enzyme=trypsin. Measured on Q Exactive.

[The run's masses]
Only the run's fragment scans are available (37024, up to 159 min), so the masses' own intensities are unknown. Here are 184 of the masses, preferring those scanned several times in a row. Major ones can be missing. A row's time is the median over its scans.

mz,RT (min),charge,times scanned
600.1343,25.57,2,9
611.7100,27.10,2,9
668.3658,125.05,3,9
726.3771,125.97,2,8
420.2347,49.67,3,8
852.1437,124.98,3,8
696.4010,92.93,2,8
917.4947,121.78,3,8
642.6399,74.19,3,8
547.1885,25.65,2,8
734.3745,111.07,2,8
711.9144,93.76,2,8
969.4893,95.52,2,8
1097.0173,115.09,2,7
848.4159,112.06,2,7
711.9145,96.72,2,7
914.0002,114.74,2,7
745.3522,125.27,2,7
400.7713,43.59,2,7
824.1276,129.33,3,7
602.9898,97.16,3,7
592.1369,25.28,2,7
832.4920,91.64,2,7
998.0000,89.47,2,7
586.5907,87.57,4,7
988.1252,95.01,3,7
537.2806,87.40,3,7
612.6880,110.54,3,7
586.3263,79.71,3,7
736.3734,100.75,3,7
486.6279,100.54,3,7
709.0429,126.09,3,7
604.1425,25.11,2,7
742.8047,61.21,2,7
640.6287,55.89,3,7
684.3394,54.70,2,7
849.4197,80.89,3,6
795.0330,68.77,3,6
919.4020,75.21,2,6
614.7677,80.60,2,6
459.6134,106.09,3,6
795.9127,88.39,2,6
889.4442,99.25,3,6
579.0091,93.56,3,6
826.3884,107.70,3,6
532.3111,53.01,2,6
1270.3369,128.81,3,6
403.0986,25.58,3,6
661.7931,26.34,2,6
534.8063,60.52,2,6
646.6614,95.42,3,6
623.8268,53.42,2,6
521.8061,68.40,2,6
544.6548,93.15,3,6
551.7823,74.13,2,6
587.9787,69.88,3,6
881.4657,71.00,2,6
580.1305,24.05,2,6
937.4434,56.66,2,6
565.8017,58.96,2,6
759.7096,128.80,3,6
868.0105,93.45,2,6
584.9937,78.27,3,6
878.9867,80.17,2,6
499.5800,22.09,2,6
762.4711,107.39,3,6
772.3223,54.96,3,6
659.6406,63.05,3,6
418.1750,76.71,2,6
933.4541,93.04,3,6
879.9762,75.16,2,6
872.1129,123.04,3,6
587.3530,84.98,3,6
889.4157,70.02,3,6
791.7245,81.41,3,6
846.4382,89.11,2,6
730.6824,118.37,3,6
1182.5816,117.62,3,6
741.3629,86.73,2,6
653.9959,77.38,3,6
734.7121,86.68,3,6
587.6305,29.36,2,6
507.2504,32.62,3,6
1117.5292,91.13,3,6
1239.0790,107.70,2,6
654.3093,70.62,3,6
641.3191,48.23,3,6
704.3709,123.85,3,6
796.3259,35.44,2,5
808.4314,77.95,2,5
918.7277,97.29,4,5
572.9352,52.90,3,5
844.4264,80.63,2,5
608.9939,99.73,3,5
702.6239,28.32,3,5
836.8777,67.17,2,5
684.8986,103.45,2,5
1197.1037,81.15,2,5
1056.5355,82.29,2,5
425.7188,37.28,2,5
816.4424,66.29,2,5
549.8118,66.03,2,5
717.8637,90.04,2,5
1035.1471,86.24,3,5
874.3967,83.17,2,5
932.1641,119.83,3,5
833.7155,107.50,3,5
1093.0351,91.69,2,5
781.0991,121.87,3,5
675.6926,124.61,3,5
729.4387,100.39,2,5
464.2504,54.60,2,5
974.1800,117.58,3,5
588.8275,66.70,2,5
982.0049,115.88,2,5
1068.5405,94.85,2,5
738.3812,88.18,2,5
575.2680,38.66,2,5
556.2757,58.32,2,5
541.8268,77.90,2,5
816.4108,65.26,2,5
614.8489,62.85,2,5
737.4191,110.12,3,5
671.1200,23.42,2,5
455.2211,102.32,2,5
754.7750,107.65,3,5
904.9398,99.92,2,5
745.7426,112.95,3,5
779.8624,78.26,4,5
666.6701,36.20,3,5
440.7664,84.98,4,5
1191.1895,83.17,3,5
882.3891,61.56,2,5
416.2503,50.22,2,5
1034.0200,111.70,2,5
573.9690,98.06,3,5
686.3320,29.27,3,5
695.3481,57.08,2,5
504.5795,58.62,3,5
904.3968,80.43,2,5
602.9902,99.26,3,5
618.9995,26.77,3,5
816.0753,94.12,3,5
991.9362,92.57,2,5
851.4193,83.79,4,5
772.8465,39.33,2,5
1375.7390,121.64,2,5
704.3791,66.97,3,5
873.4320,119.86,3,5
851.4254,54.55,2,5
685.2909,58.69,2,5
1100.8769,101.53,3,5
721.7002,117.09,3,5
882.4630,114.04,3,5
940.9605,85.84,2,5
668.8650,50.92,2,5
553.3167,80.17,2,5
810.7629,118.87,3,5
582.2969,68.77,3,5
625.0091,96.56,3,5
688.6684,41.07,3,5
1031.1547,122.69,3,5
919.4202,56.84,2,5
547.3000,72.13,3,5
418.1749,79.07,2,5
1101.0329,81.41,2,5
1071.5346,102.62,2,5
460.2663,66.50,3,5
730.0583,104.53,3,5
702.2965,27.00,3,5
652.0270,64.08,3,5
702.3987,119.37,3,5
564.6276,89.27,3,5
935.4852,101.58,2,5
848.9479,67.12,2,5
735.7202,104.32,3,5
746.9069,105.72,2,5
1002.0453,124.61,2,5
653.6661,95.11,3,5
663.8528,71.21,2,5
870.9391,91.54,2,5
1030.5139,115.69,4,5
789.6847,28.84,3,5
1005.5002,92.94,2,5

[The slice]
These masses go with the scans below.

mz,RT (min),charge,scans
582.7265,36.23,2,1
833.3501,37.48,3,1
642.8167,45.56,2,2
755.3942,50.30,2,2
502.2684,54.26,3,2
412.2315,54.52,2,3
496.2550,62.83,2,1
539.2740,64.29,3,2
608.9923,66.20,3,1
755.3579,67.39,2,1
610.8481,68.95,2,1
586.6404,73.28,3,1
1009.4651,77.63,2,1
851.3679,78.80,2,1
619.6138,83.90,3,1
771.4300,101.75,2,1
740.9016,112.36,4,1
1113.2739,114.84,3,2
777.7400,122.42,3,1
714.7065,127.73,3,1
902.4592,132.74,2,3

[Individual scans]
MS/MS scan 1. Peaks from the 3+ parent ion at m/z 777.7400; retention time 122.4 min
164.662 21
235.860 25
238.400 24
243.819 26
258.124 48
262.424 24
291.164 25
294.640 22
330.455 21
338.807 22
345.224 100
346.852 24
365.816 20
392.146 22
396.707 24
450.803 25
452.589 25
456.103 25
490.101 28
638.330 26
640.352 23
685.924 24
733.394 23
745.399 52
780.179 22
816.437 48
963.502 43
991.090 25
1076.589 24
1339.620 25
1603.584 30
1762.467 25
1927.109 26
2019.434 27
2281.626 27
Proposed peptide: AWIGLNDIANEGLFAWVDGIR picked at isotope +1
Assignment confidence: 0.90
Explained peaks: 258.124 b2, 345.224 y3, 638.330 b6-NH3, 745.399 y6, 816.437 y7, 963.502 y8, 1076.589 y9

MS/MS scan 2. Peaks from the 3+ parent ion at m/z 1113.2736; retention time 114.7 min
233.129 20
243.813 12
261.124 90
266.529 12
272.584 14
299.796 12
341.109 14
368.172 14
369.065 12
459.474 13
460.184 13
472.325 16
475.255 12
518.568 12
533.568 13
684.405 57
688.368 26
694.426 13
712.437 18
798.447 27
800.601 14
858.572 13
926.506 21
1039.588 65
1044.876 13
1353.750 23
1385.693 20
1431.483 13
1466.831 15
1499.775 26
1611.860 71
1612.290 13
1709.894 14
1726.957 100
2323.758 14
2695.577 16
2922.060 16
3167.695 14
Proposed peptide: KGQVLSVSVEEDNIIPYITNVLQNPDLALR
Assignment confidence: 0.90
Explained peaks: 233.129 int. PY-CO, 261.124 int. PY, 472.325 y4, 475.255 int. PYIT, 684.405 y6, 688.368 int. PYITNV, 694.426 b7-H2O, 712.437 b7, 798.447 y7, 926.506 y8, 1039.588 y9, 1353.750 y12, 1385.693 b13, 1466.831 y13, 1611.860 b15, 1726.957 y15

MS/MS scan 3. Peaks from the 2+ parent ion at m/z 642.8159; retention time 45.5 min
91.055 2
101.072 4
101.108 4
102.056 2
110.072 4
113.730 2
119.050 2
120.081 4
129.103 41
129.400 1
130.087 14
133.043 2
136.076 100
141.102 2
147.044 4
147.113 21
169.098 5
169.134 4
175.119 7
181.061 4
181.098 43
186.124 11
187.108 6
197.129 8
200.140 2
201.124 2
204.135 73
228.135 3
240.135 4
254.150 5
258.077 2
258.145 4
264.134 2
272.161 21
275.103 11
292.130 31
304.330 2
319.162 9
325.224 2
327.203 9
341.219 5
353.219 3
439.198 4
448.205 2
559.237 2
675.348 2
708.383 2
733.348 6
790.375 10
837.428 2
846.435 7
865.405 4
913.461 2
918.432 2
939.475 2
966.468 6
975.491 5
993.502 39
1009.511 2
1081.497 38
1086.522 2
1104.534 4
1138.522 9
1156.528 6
Proposed peptide: no reliable match

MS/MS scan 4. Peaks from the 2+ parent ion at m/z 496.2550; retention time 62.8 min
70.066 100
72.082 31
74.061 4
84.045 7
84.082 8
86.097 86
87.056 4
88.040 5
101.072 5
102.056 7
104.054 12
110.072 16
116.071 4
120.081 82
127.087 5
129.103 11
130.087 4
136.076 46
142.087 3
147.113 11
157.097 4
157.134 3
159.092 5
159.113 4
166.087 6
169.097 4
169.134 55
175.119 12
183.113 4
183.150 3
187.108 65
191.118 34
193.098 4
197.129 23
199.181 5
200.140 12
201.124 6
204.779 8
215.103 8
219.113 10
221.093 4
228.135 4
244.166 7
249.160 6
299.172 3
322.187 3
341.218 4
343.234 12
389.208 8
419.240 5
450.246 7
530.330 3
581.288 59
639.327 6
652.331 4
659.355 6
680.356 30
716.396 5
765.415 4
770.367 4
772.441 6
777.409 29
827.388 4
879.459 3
Proposed peptide: DVPVMQFR
Assignment confidence: 0.99
Explained peaks: 70.066 imm P, 72.082 imm V, 84.045 imm Q-NH3, 88.040 a1, 101.072 imm Q, 104.054 imm M, 120.081 imm F, 169.134 int. VP-CO, 175.119 y1, 187.108 a2, 197.129 int. VP, 215.103 b2, 322.187 y2, 389.208 y6(2+), 450.246 y3, 581.288 y4, 680.356 y5, 777.409 y6

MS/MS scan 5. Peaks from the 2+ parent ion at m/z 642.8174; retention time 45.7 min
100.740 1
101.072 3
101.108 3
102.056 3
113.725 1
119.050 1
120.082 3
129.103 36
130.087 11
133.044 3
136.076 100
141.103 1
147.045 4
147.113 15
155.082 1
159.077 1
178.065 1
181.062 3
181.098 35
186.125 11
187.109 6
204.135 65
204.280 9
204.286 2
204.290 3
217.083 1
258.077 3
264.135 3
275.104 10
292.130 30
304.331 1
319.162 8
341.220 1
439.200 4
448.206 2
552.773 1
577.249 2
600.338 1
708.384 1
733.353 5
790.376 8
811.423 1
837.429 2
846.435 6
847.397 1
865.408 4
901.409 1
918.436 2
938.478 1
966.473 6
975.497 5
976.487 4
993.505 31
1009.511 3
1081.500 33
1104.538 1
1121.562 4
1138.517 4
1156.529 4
Proposed peptide: unidentified

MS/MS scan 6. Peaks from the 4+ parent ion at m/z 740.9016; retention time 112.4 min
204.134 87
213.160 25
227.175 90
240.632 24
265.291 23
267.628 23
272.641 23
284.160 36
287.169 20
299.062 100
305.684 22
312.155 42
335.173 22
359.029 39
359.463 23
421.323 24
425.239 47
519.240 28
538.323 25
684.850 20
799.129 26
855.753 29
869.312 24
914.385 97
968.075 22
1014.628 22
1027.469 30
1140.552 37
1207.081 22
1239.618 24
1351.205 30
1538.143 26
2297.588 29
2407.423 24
Proposed peptide: IIESILEPVAQQVSTLVILHEEAEDGK
Assignment confidence: 0.90
Explained peaks: 204.134 y2, 227.175 b2, 425.239 b4-H2O, 519.240 y5, 538.323 b5-H2O, 914.385 y8, 1027.469 y9, 1140.552 y10, 1239.618 y11

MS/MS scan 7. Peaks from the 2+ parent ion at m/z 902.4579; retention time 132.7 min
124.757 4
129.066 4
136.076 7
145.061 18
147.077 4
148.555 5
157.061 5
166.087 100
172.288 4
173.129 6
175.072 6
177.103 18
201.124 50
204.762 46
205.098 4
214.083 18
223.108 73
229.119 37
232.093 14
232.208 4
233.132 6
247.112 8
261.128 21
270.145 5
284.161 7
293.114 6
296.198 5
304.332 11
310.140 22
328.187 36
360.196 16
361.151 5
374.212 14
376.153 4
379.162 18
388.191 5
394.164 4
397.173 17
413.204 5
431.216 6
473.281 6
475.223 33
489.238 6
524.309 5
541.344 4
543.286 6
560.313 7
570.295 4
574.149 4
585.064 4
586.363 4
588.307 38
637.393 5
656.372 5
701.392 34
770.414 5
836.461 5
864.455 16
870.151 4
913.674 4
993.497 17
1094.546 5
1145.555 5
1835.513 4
Proposed peptide: DLVM[Oxidation]LLYETSLLSSGF
Assignment confidence: 0.99
Explained peaks: 136.076 imm Y, 145.061 int. SG, 147.077 int. SS-CO, 157.061 int. SS-H2O, 166.087 y1, 175.072 int. SS, 201.124 a2, 205.098 y2-H2O, 214.083 int. SSG-H2O, 223.108 y2, 229.119 b2, 232.093 int. SSG, 233.132 int. M[Oxidation]L-CO, 247.112 int. VM[Oxidation], 261.128 int. M[Oxidation]L, 293.114 int. YE, 310.140 y3, 328.187 b3, 360.196 int. LVM[Oxidation], 374.212 int. M[Oxidation]LL, 376.153 int. YET-H2O, 379.162 y4-H2O, 394.164 int. YET, 397.173 y4, 431.216 int. ETSL, 473.281 int. LVM[Oxidation]L, 475.223 b4, 524.309 b5-CH4SO, 560.313 a5, 570.295 b5-H2O, 588.307 b5, 637.393 b6-CH4SO, 701.392 b6, 836.461 a7, 864.455 b7, 993.497 b8, 1094.546 b9

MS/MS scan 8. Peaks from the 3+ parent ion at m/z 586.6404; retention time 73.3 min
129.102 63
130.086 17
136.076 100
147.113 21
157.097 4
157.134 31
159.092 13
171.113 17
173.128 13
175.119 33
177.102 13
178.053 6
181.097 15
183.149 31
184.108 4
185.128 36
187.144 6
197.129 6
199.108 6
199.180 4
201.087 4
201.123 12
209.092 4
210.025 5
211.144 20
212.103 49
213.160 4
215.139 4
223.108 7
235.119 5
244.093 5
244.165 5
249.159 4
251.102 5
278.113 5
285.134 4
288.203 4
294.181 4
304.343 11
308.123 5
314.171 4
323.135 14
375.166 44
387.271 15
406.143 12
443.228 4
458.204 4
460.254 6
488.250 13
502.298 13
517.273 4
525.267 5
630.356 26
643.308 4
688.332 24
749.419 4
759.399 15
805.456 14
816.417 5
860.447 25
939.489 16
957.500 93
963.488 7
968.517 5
Proposed peptide: LAEPNYLPTEQDVLR
Assignment confidence: 0.99
Explained peaks: 136.076 imm Y, 157.134 a2, 171.113 int. PT-CO, 175.119 y1, 181.097 int. PT-H2O, 183.149 int. LP-CO, 184.108 int. PN-CO, 185.128 b2, 199.108 int. PT, 201.087 int. AE, 211.144 int. LP, 212.103 int. PN, 213.160 int. VL, 244.093 int. QD, 278.113 int. NY, 288.203 y2, 314.171 b3, 375.166 int. PNY, 387.271 y3, 488.250 int. PNYL, 502.298 y4, 525.267 b5, 630.356 y5, 688.332 b6, 759.399 y6, 860.447 y7, 939.489 y8-H2O, 957.500 y8

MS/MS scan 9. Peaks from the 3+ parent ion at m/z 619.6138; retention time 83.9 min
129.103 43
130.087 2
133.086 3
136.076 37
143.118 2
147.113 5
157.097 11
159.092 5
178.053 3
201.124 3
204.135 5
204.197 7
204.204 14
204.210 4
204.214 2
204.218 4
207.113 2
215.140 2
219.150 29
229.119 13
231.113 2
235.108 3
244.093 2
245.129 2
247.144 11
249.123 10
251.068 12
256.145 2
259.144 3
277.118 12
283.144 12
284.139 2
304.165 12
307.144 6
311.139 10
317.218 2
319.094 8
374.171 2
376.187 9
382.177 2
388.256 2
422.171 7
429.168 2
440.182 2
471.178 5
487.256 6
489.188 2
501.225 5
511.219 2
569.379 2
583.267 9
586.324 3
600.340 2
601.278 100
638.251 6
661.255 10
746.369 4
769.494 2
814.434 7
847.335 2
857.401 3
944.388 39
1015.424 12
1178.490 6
Proposed peptide: GVFVEFYAPWC[Carbamidomethyl]GHC[Carbamidomethyl]K
Assignment confidence: 0.99
Explained peaks: 129.103 a2, 130.087 y1-NH3, 136.076 imm Y, 147.113 y1, 157.097 b2, 159.092 imm W, 304.165 b3, 307.144 y2, 376.187 int. FVE, 382.177 int. FYA, 422.171 int. EFY-H2O, 440.182 int. EFY, 501.225 y4, 511.219 int. EFYA, 638.251 int. PWC[Carbamidomethyl]GH, 661.255 y5, 847.335 y6, 944.388 y7, 1015.424 y8, 1178.490 y9
Probably mixed in: IPFEIVDVAQDNEALGK (3+), giving 204.135 y2, 317.218 y3, 388.256 y4, 487.256 b4, 600.340 b5, 746.369 y7, 814.434 b7

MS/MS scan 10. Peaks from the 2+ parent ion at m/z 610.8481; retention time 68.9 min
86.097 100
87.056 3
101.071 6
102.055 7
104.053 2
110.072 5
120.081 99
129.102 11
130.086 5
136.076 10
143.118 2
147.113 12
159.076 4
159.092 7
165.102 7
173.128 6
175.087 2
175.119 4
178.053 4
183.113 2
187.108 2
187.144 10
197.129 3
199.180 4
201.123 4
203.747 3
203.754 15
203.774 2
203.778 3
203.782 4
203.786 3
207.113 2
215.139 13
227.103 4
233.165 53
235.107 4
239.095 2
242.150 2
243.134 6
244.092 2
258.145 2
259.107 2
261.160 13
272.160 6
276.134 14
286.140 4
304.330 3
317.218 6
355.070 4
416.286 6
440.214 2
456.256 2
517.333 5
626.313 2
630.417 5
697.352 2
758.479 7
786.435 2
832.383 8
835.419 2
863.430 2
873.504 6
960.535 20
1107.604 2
Proposed peptide: LFSDGALTVAVK
Assignment confidence: 0.99
Explained peaks: 86.097 imm L/I, 120.081 imm F, 129.102 y1-H2O, 130.086 y1-NH3, 147.113 y1, 173.128 int. TV-CO, 183.113 int. TV-H2O, 187.144 int. LT-CO, 197.129 int. LT-H2O, 201.123 int. TV, 207.113 int. FS-CO, 215.139 int. LT, 233.165 a2, 235.107 int. FS, 242.150 int. GAL, 244.092 int. DGA, 261.160 b2, 272.160 int. TVA, 317.218 y3, 416.286 y4, 517.333 y5, 630.417 y6, 758.479 y8, 873.504 y9, 960.535 y10, 1107.604 y11

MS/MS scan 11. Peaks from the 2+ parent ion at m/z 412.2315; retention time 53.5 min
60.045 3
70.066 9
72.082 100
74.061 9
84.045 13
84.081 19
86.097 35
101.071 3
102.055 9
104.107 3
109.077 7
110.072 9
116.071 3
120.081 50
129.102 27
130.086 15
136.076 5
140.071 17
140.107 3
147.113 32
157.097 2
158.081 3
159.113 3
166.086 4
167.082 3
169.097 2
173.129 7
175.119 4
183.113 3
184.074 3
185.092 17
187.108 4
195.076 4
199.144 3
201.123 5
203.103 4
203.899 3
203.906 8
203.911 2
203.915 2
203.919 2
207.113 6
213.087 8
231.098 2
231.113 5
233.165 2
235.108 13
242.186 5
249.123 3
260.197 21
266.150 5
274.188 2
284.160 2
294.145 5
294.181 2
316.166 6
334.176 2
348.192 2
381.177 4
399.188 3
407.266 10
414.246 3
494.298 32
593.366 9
Proposed peptide: ETVSFLK
Assignment confidence: 0.90
Explained peaks: 60.045 imm S, 72.082 imm V, 74.061 imm T, 84.045 imm E-H2O, 84.081 imm K-NH3, 86.097 imm L/I, 102.055 a1, 120.081 imm F, 129.102 y1-H2O, 130.086 y1-NH3, 147.113 y1, 159.113 int. VS-CO, 169.097 int. VS-H2O, 173.129 int. TV-CO, 183.113 int. TV-H2O, 187.108 int. VS, 201.123 int. TV, 203.103 a2, 207.113 int. SF-CO, 213.087 b2-H2O, 231.098 b2, 235.108 int. SF, 242.186 y2-H2O, 260.197 y2, 316.166 int. VSF-H2O, 334.176 int. VSF, 348.192 int. SFL, 399.188 b4-H2O, 407.266 y3, 494.298 y4, 593.366 y5

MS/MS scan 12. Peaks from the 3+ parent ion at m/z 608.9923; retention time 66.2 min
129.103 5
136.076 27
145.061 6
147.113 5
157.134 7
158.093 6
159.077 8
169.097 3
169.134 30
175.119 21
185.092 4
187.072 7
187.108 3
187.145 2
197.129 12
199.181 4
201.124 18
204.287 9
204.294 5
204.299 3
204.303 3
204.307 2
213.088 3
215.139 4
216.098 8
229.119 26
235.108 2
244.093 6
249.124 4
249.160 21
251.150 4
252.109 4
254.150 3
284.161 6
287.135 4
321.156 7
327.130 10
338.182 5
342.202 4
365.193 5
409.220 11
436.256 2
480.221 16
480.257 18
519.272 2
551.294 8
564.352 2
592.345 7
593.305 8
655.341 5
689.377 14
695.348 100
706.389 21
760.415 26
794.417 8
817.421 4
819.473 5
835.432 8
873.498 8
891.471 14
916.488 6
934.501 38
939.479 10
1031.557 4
Proposed peptide: VEILHNIDPVSGAAAYR
Assignment confidence: 0.99
Explained peaks: 136.076 imm Y, 145.061 int. SG, 158.093 y1-NH3, 169.097 int. VS-H2O, 169.134 int. PV-CO, 175.119 y1, 185.092 int. DP-CO, 187.108 int. VS, 197.129 int. PV, 201.124 a2, 213.088 int. DP, 216.098 int. SGA, 229.119 b2, 235.108 int. AY, 251.150 int. LH, 252.109 int. HN, 284.161 int. PVS, 287.135 int. SGAA, 321.156 y2-NH3, 338.182 y2, 342.202 b3, 365.193 int. LHN, 409.220 y3, 480.221 int. HNID, 480.257 y4, 551.294 y5, 564.352 a5, 592.345 b5, 695.348 y7, 706.389 b6, 794.417 y8, 817.421 b16-NH3(2+), 819.473 b7, 891.471 y9, 916.488 b8-H2O, 934.501 b8, 1031.557 b9

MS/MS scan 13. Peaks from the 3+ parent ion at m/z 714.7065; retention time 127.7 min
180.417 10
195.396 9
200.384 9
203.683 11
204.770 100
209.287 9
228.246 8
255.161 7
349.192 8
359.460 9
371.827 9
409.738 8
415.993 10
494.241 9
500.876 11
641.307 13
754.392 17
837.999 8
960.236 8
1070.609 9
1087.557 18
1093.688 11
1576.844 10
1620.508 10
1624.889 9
Proposed peptide: DRQEALQTLFSVIFSMTR
Assignment confidence: 0.60
Explained peaks: 494.241 y4, 641.307 y5, 754.392 y6, 1087.557 y9

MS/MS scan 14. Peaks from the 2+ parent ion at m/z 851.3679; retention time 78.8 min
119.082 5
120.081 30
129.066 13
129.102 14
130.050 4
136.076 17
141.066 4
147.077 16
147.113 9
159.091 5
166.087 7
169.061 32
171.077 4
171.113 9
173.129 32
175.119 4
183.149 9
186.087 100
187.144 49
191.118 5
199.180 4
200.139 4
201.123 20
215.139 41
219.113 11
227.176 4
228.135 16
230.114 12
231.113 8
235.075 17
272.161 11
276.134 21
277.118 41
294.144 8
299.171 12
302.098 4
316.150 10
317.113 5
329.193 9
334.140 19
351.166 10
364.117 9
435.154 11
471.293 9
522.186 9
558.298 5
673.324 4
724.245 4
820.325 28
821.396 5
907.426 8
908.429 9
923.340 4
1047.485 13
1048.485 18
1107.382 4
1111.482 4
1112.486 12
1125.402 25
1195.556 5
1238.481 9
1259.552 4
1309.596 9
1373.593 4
Proposed peptide: M[Oxidation]SEASSDQASDLIGQF
Assignment confidence: 0.99
Explained peaks: 120.081 imm F, 166.087 y1, 171.077 b2-CH4SO, 235.075 b2, 276.134 y2-H2O, 277.118 y2-NH3, 294.144 y2, 299.171 int. IGQ, 316.150 int. SDL, 334.140 y3-NH3, 351.166 y3, 364.117 b3, 435.154 b4, 522.186 b5, 724.245 b7, 923.340 b9, 1107.382 b11-H2O, 1125.402 b11, 1238.481 b12

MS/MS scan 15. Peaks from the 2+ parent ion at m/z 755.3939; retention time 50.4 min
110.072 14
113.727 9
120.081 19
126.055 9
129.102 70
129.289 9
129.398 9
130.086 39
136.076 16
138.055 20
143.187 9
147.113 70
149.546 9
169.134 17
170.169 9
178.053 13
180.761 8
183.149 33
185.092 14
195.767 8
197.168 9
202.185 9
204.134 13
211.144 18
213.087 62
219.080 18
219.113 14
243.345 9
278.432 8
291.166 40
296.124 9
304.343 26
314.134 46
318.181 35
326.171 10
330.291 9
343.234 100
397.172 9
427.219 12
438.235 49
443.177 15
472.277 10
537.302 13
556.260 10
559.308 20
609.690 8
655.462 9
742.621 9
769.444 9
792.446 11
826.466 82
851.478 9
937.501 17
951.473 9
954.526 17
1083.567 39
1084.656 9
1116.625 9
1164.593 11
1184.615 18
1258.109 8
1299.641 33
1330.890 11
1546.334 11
Proposed peptide: LPDTEQGPISEPVK
Assignment confidence: 0.99
Explained peaks: 129.102 y1-H2O, 130.086 y1-NH3, 147.113 y1, 183.149 a2, 185.092 int. PD-CO, 211.144 b2, 213.087 int. PD, 296.124 int. PDT-H2O, 314.134 int. PDT, 326.171 b3, 343.234 y3, 427.219 b4, 443.177 int. PDTE, 472.277 y4, 556.260 b5, 559.308 y5, 769.444 y7, 826.466 y8, 937.501 y9-NH3, 951.473 b9, 954.526 y9, 1083.567 y10, 1184.615 y11, 1299.641 y12

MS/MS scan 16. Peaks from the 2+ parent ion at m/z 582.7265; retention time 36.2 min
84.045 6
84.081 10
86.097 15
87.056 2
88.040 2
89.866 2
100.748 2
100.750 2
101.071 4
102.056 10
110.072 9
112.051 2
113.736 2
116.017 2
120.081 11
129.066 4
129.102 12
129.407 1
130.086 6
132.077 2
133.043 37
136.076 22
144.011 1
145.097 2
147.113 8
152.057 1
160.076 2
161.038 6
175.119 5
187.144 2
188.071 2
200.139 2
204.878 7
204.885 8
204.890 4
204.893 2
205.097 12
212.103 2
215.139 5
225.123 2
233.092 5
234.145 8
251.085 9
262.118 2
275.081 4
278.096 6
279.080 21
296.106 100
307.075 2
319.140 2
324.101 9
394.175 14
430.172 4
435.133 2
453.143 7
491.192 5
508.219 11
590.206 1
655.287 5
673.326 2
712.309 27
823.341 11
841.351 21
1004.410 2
Proposed peptide: C[Carbamidomethyl]YEGFNC[Carbamidomethyl]SK
Assignment confidence: 0.99
Explained peaks: 84.045 imm E-H2O, 84.081 imm K-NH3, 87.056 imm N, 102.056 imm E, 120.081 imm F, 129.102 y1-H2O, 130.086 y1-NH3, 133.043 a1, 136.076 imm Y, 147.113 y1, 205.097 int. GF, 234.145 y2, 262.118 int. FN, 275.081 int. NC[Carbamidomethyl], 296.106 a2, 319.140 y5-H2O(2+), 324.101 b2, 394.175 y3, 435.133 b3-H2O, 453.143 b3, 491.192 y4-NH3, 508.219 y4, 655.287 y5, 712.309 y6, 823.341 y7-H2O, 841.351 y7, 1004.410 y8

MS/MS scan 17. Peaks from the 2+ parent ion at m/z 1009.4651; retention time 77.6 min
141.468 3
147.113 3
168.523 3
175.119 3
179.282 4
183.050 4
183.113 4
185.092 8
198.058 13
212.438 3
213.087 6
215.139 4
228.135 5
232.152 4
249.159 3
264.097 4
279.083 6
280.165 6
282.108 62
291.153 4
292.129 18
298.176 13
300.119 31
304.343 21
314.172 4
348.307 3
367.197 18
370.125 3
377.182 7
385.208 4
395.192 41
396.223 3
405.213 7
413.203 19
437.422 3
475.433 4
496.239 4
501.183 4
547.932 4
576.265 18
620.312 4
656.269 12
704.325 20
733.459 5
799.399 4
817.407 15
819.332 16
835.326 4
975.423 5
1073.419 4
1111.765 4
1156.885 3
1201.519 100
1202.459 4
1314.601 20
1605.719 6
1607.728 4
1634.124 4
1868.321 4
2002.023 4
Proposed peptide: DPSIYQIPEGVYC[Carbamidomethyl]EGYK
Assignment confidence: 0.99
Explained peaks: 147.113 y1, 185.092 a2, 213.087 b2, 280.165 int. PSI-H2O, 282.108 b3-H2O, 292.129 int. YQ, 298.176 int. PSI, 300.119 b3, 367.197 y3, 385.208 a4, 395.192 b4-H2O, 405.213 int. IYQ, 413.203 b4, 496.239 y4, 576.265 b5, 656.269 y5, 704.325 b6, 799.399 b7-H2O, 817.407 b7, 819.332 y6, 975.423 y8, 1201.519 y10, 1314.601 y11, 1605.719 y13

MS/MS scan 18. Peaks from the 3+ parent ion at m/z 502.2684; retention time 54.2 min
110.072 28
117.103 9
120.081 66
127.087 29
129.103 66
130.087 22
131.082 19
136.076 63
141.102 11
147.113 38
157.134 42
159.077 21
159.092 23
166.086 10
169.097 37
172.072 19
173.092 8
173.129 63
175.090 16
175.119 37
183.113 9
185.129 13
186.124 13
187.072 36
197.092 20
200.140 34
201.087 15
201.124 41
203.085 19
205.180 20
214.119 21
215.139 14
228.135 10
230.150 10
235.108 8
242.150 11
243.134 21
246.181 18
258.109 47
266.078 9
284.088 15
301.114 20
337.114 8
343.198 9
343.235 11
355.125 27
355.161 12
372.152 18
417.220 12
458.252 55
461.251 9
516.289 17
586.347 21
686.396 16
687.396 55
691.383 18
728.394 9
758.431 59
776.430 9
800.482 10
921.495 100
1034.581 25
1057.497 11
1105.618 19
Proposed peptide: VNGEAIYATKPWR
Assignment confidence: 0.99
Explained peaks: 136.076 imm Y, 159.092 imm W, 175.119 y1, 186.124 a2, 197.092 b2-NH3, 214.119 b2, 258.109 int. GEA, 301.114 int. NGE, 372.152 int. NGEA, 458.252 y3, 461.251 y7(2+), 586.347 y4, 687.396 y5, 758.431 y6, 921.495 y7, 1034.581 y8, 1105.618 y9

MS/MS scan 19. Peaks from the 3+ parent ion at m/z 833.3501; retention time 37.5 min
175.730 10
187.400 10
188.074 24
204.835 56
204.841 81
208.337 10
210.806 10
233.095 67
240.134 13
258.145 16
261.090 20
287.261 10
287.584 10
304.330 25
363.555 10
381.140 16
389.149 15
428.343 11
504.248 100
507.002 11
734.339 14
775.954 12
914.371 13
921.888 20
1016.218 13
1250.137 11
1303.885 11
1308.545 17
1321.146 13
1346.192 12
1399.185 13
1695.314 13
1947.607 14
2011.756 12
Proposed peptide: MEQGTEEEKEPAEM[Oxidation]ETEPMEK
Assignment confidence: 0.60
Explained peaks: 233.095 a2, 258.145 y2-H2O, 261.090 b2, 389.149 b3, 504.248 y4, 734.339 y6

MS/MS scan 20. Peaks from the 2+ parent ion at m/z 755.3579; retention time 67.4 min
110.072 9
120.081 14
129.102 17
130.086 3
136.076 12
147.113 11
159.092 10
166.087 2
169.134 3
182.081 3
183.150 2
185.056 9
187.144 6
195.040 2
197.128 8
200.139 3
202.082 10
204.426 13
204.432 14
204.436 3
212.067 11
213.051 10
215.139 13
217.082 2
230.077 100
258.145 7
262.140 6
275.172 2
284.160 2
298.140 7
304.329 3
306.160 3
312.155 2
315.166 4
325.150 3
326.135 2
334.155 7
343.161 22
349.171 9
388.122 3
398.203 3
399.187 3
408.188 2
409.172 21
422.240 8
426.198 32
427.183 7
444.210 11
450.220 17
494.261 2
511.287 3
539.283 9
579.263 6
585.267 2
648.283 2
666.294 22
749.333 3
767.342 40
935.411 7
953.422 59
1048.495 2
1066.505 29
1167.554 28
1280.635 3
Proposed peptide: DNLTLWTSETSDK
Assignment confidence: 0.99
Explained peaks: 129.102 y1-H2O, 130.086 y1-NH3, 147.113 y1, 159.092 imm W, 187.144 int. LT-CO, 197.128 int. LT-H2O, 202.082 a2, 212.067 b2-H2O, 213.051 b2-NH3, 215.139 int. LT, 217.082 int. SE, 230.077 b2, 262.140 y2, 315.166 a3, 325.150 b3-H2O, 326.135 b3-NH3, 343.161 b3, 349.171 y3, 426.198 b4-H2O, 427.183 b4-NH3, 444.210 b4, 450.220 y4, 539.283 b5-H2O, 579.263 y5, 648.283 y6-H2O, 666.294 y6, 749.333 y7-H2O, 767.342 y7, 935.411 y8-H2O, 953.422 y8, 1048.495 y9-H2O, 1066.505 y9, 1167.554 y10, 1280.635 y11

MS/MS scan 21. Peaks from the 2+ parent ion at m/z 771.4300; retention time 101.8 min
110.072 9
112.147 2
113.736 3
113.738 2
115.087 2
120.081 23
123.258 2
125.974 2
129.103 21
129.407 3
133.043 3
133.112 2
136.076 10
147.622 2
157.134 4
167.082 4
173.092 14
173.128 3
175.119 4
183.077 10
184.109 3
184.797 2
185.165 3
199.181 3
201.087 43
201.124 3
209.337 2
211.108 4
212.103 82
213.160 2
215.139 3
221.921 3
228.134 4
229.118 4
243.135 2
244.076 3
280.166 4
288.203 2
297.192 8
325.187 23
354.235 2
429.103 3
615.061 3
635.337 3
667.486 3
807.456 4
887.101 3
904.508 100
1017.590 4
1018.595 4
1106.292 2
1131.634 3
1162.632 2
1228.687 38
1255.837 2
Proposed peptide: EAIPNIPFQMLLR
Assignment confidence: 0.99
Explained peaks: 120.081 imm F, 173.092 a2, 175.119 y1, 183.077 b2-H2O, 184.109 int. PN-CO, 201.087 b2, 212.103 int. PN, 228.134 int. NI, 288.203 y2, 325.187 int. IPN, 807.456 y6, 904.508 y7, 1017.590 y8, 1018.595 y8 M+1, 1131.634 y9, 1228.687 y10

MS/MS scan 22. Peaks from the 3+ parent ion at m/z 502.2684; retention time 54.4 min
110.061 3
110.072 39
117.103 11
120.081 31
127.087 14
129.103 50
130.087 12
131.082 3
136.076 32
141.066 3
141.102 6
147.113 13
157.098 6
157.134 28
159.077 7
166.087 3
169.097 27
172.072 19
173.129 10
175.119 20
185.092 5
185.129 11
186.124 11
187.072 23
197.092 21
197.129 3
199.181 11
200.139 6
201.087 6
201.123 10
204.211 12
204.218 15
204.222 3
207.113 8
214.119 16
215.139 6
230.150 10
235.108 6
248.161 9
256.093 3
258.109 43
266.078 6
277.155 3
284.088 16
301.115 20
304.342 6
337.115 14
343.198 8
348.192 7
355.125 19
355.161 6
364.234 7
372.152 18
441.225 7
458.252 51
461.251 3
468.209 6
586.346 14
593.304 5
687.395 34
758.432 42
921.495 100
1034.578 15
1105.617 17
Same precursor as scan 18 and at about the same time. The peaks in common include scan 18's y3, y4, y5, y6, y7, y7(2+), y8 and y9.
Proposed peptide: VNGEAIYATKPWR
Assignment confidence: 0.99
Explained peaks: 136.076 imm Y, 175.119 y1, 186.124 a2, 197.092 b2-NH3, 214.119 b2, 258.109 int. GEA, 301.115 int. NGE, 348.192 int. AIY, 372.152 int. NGEA, 441.225 y3-NH3, 458.252 y3, 461.251 y7(2+), 586.346 y4, 687.395 y5, 758.432 y6, 921.495 y7, 1034.578 y8, 1105.617 y9

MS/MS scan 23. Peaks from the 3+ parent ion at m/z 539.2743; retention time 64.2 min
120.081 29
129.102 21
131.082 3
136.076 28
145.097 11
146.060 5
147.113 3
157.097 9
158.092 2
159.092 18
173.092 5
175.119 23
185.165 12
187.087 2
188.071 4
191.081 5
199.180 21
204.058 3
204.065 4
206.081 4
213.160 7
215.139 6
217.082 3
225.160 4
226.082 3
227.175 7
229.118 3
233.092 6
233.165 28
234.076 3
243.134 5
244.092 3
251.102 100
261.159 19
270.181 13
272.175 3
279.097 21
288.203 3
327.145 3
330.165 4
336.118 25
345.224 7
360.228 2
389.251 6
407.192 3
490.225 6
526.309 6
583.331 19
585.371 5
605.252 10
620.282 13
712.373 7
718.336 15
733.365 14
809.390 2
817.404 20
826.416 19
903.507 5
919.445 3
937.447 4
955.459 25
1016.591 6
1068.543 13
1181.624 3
Proposed peptide: DYGVLLENEGHTLR
Assignment confidence: 0.99
Explained peaks: 129.102 int. GV-CO, 136.076 imm Y, 157.097 int. GV, 158.092 y1-NH3, 175.119 y1, 185.165 int. VL-CO, 199.180 int. LL-CO, 213.160 int. VL, 215.139 int. TL, 226.082 int. EN-H2O, 227.175 int. LL, 243.134 int. LE, 244.092 int. EN, 251.102 a2, 270.181 int. GVL, 279.097 b2, 288.203 y2, 336.118 b3, 389.251 y3, 526.309 y4, 583.331 y5, 712.373 y6, 809.390 y7-NH3, 826.416 y7, 937.447 y8-H2O, 955.459 y8, 1068.543 y9, 1181.624 y10

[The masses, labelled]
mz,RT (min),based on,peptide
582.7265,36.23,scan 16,C[Carbamidomethyl]YEGFNC[Carbamidomethyl]SK
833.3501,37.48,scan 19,MEQGTEEEKEPAEM[Oxidation]ETEPMEK (uncertain)
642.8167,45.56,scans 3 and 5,no label
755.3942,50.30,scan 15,LPDTEQGPISEPVK
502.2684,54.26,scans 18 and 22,VNGEAIYATKPWR
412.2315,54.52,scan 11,ETVSFLK
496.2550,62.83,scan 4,DVPVMQFR
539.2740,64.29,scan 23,DYGVLLENEGHTLR
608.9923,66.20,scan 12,VEILHNIDPVSGAAAYR
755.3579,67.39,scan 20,DNLTLWTSETSDK
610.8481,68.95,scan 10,LFSDGALTVAVK
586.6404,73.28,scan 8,LAEPNYLPTEQDVLR
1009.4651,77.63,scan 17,DPSIYQIPEGVYC[Carbamidomethyl]EGYK
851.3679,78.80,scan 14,M[Oxidation]SEASSDQASDLIGQF
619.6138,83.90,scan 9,GVFVEFYAPWC[Carbamidomethyl]GHC[Carbamidomethyl]K
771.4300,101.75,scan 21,EAIPNIPFQMLLR
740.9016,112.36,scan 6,IIESILEPVAQQVSTLVILHEEAEDGK
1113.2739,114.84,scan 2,KGQVLSVSVEEDNIIPYITNVLQNPDLALR
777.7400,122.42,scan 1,AWIGLNDIANEGLFAWVDGIR picked at isotope +1
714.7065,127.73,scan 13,DRQEALQTLFSVIFSMTR (uncertain)
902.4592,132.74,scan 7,DLVM[Oxidation]LLYETSLLSSGF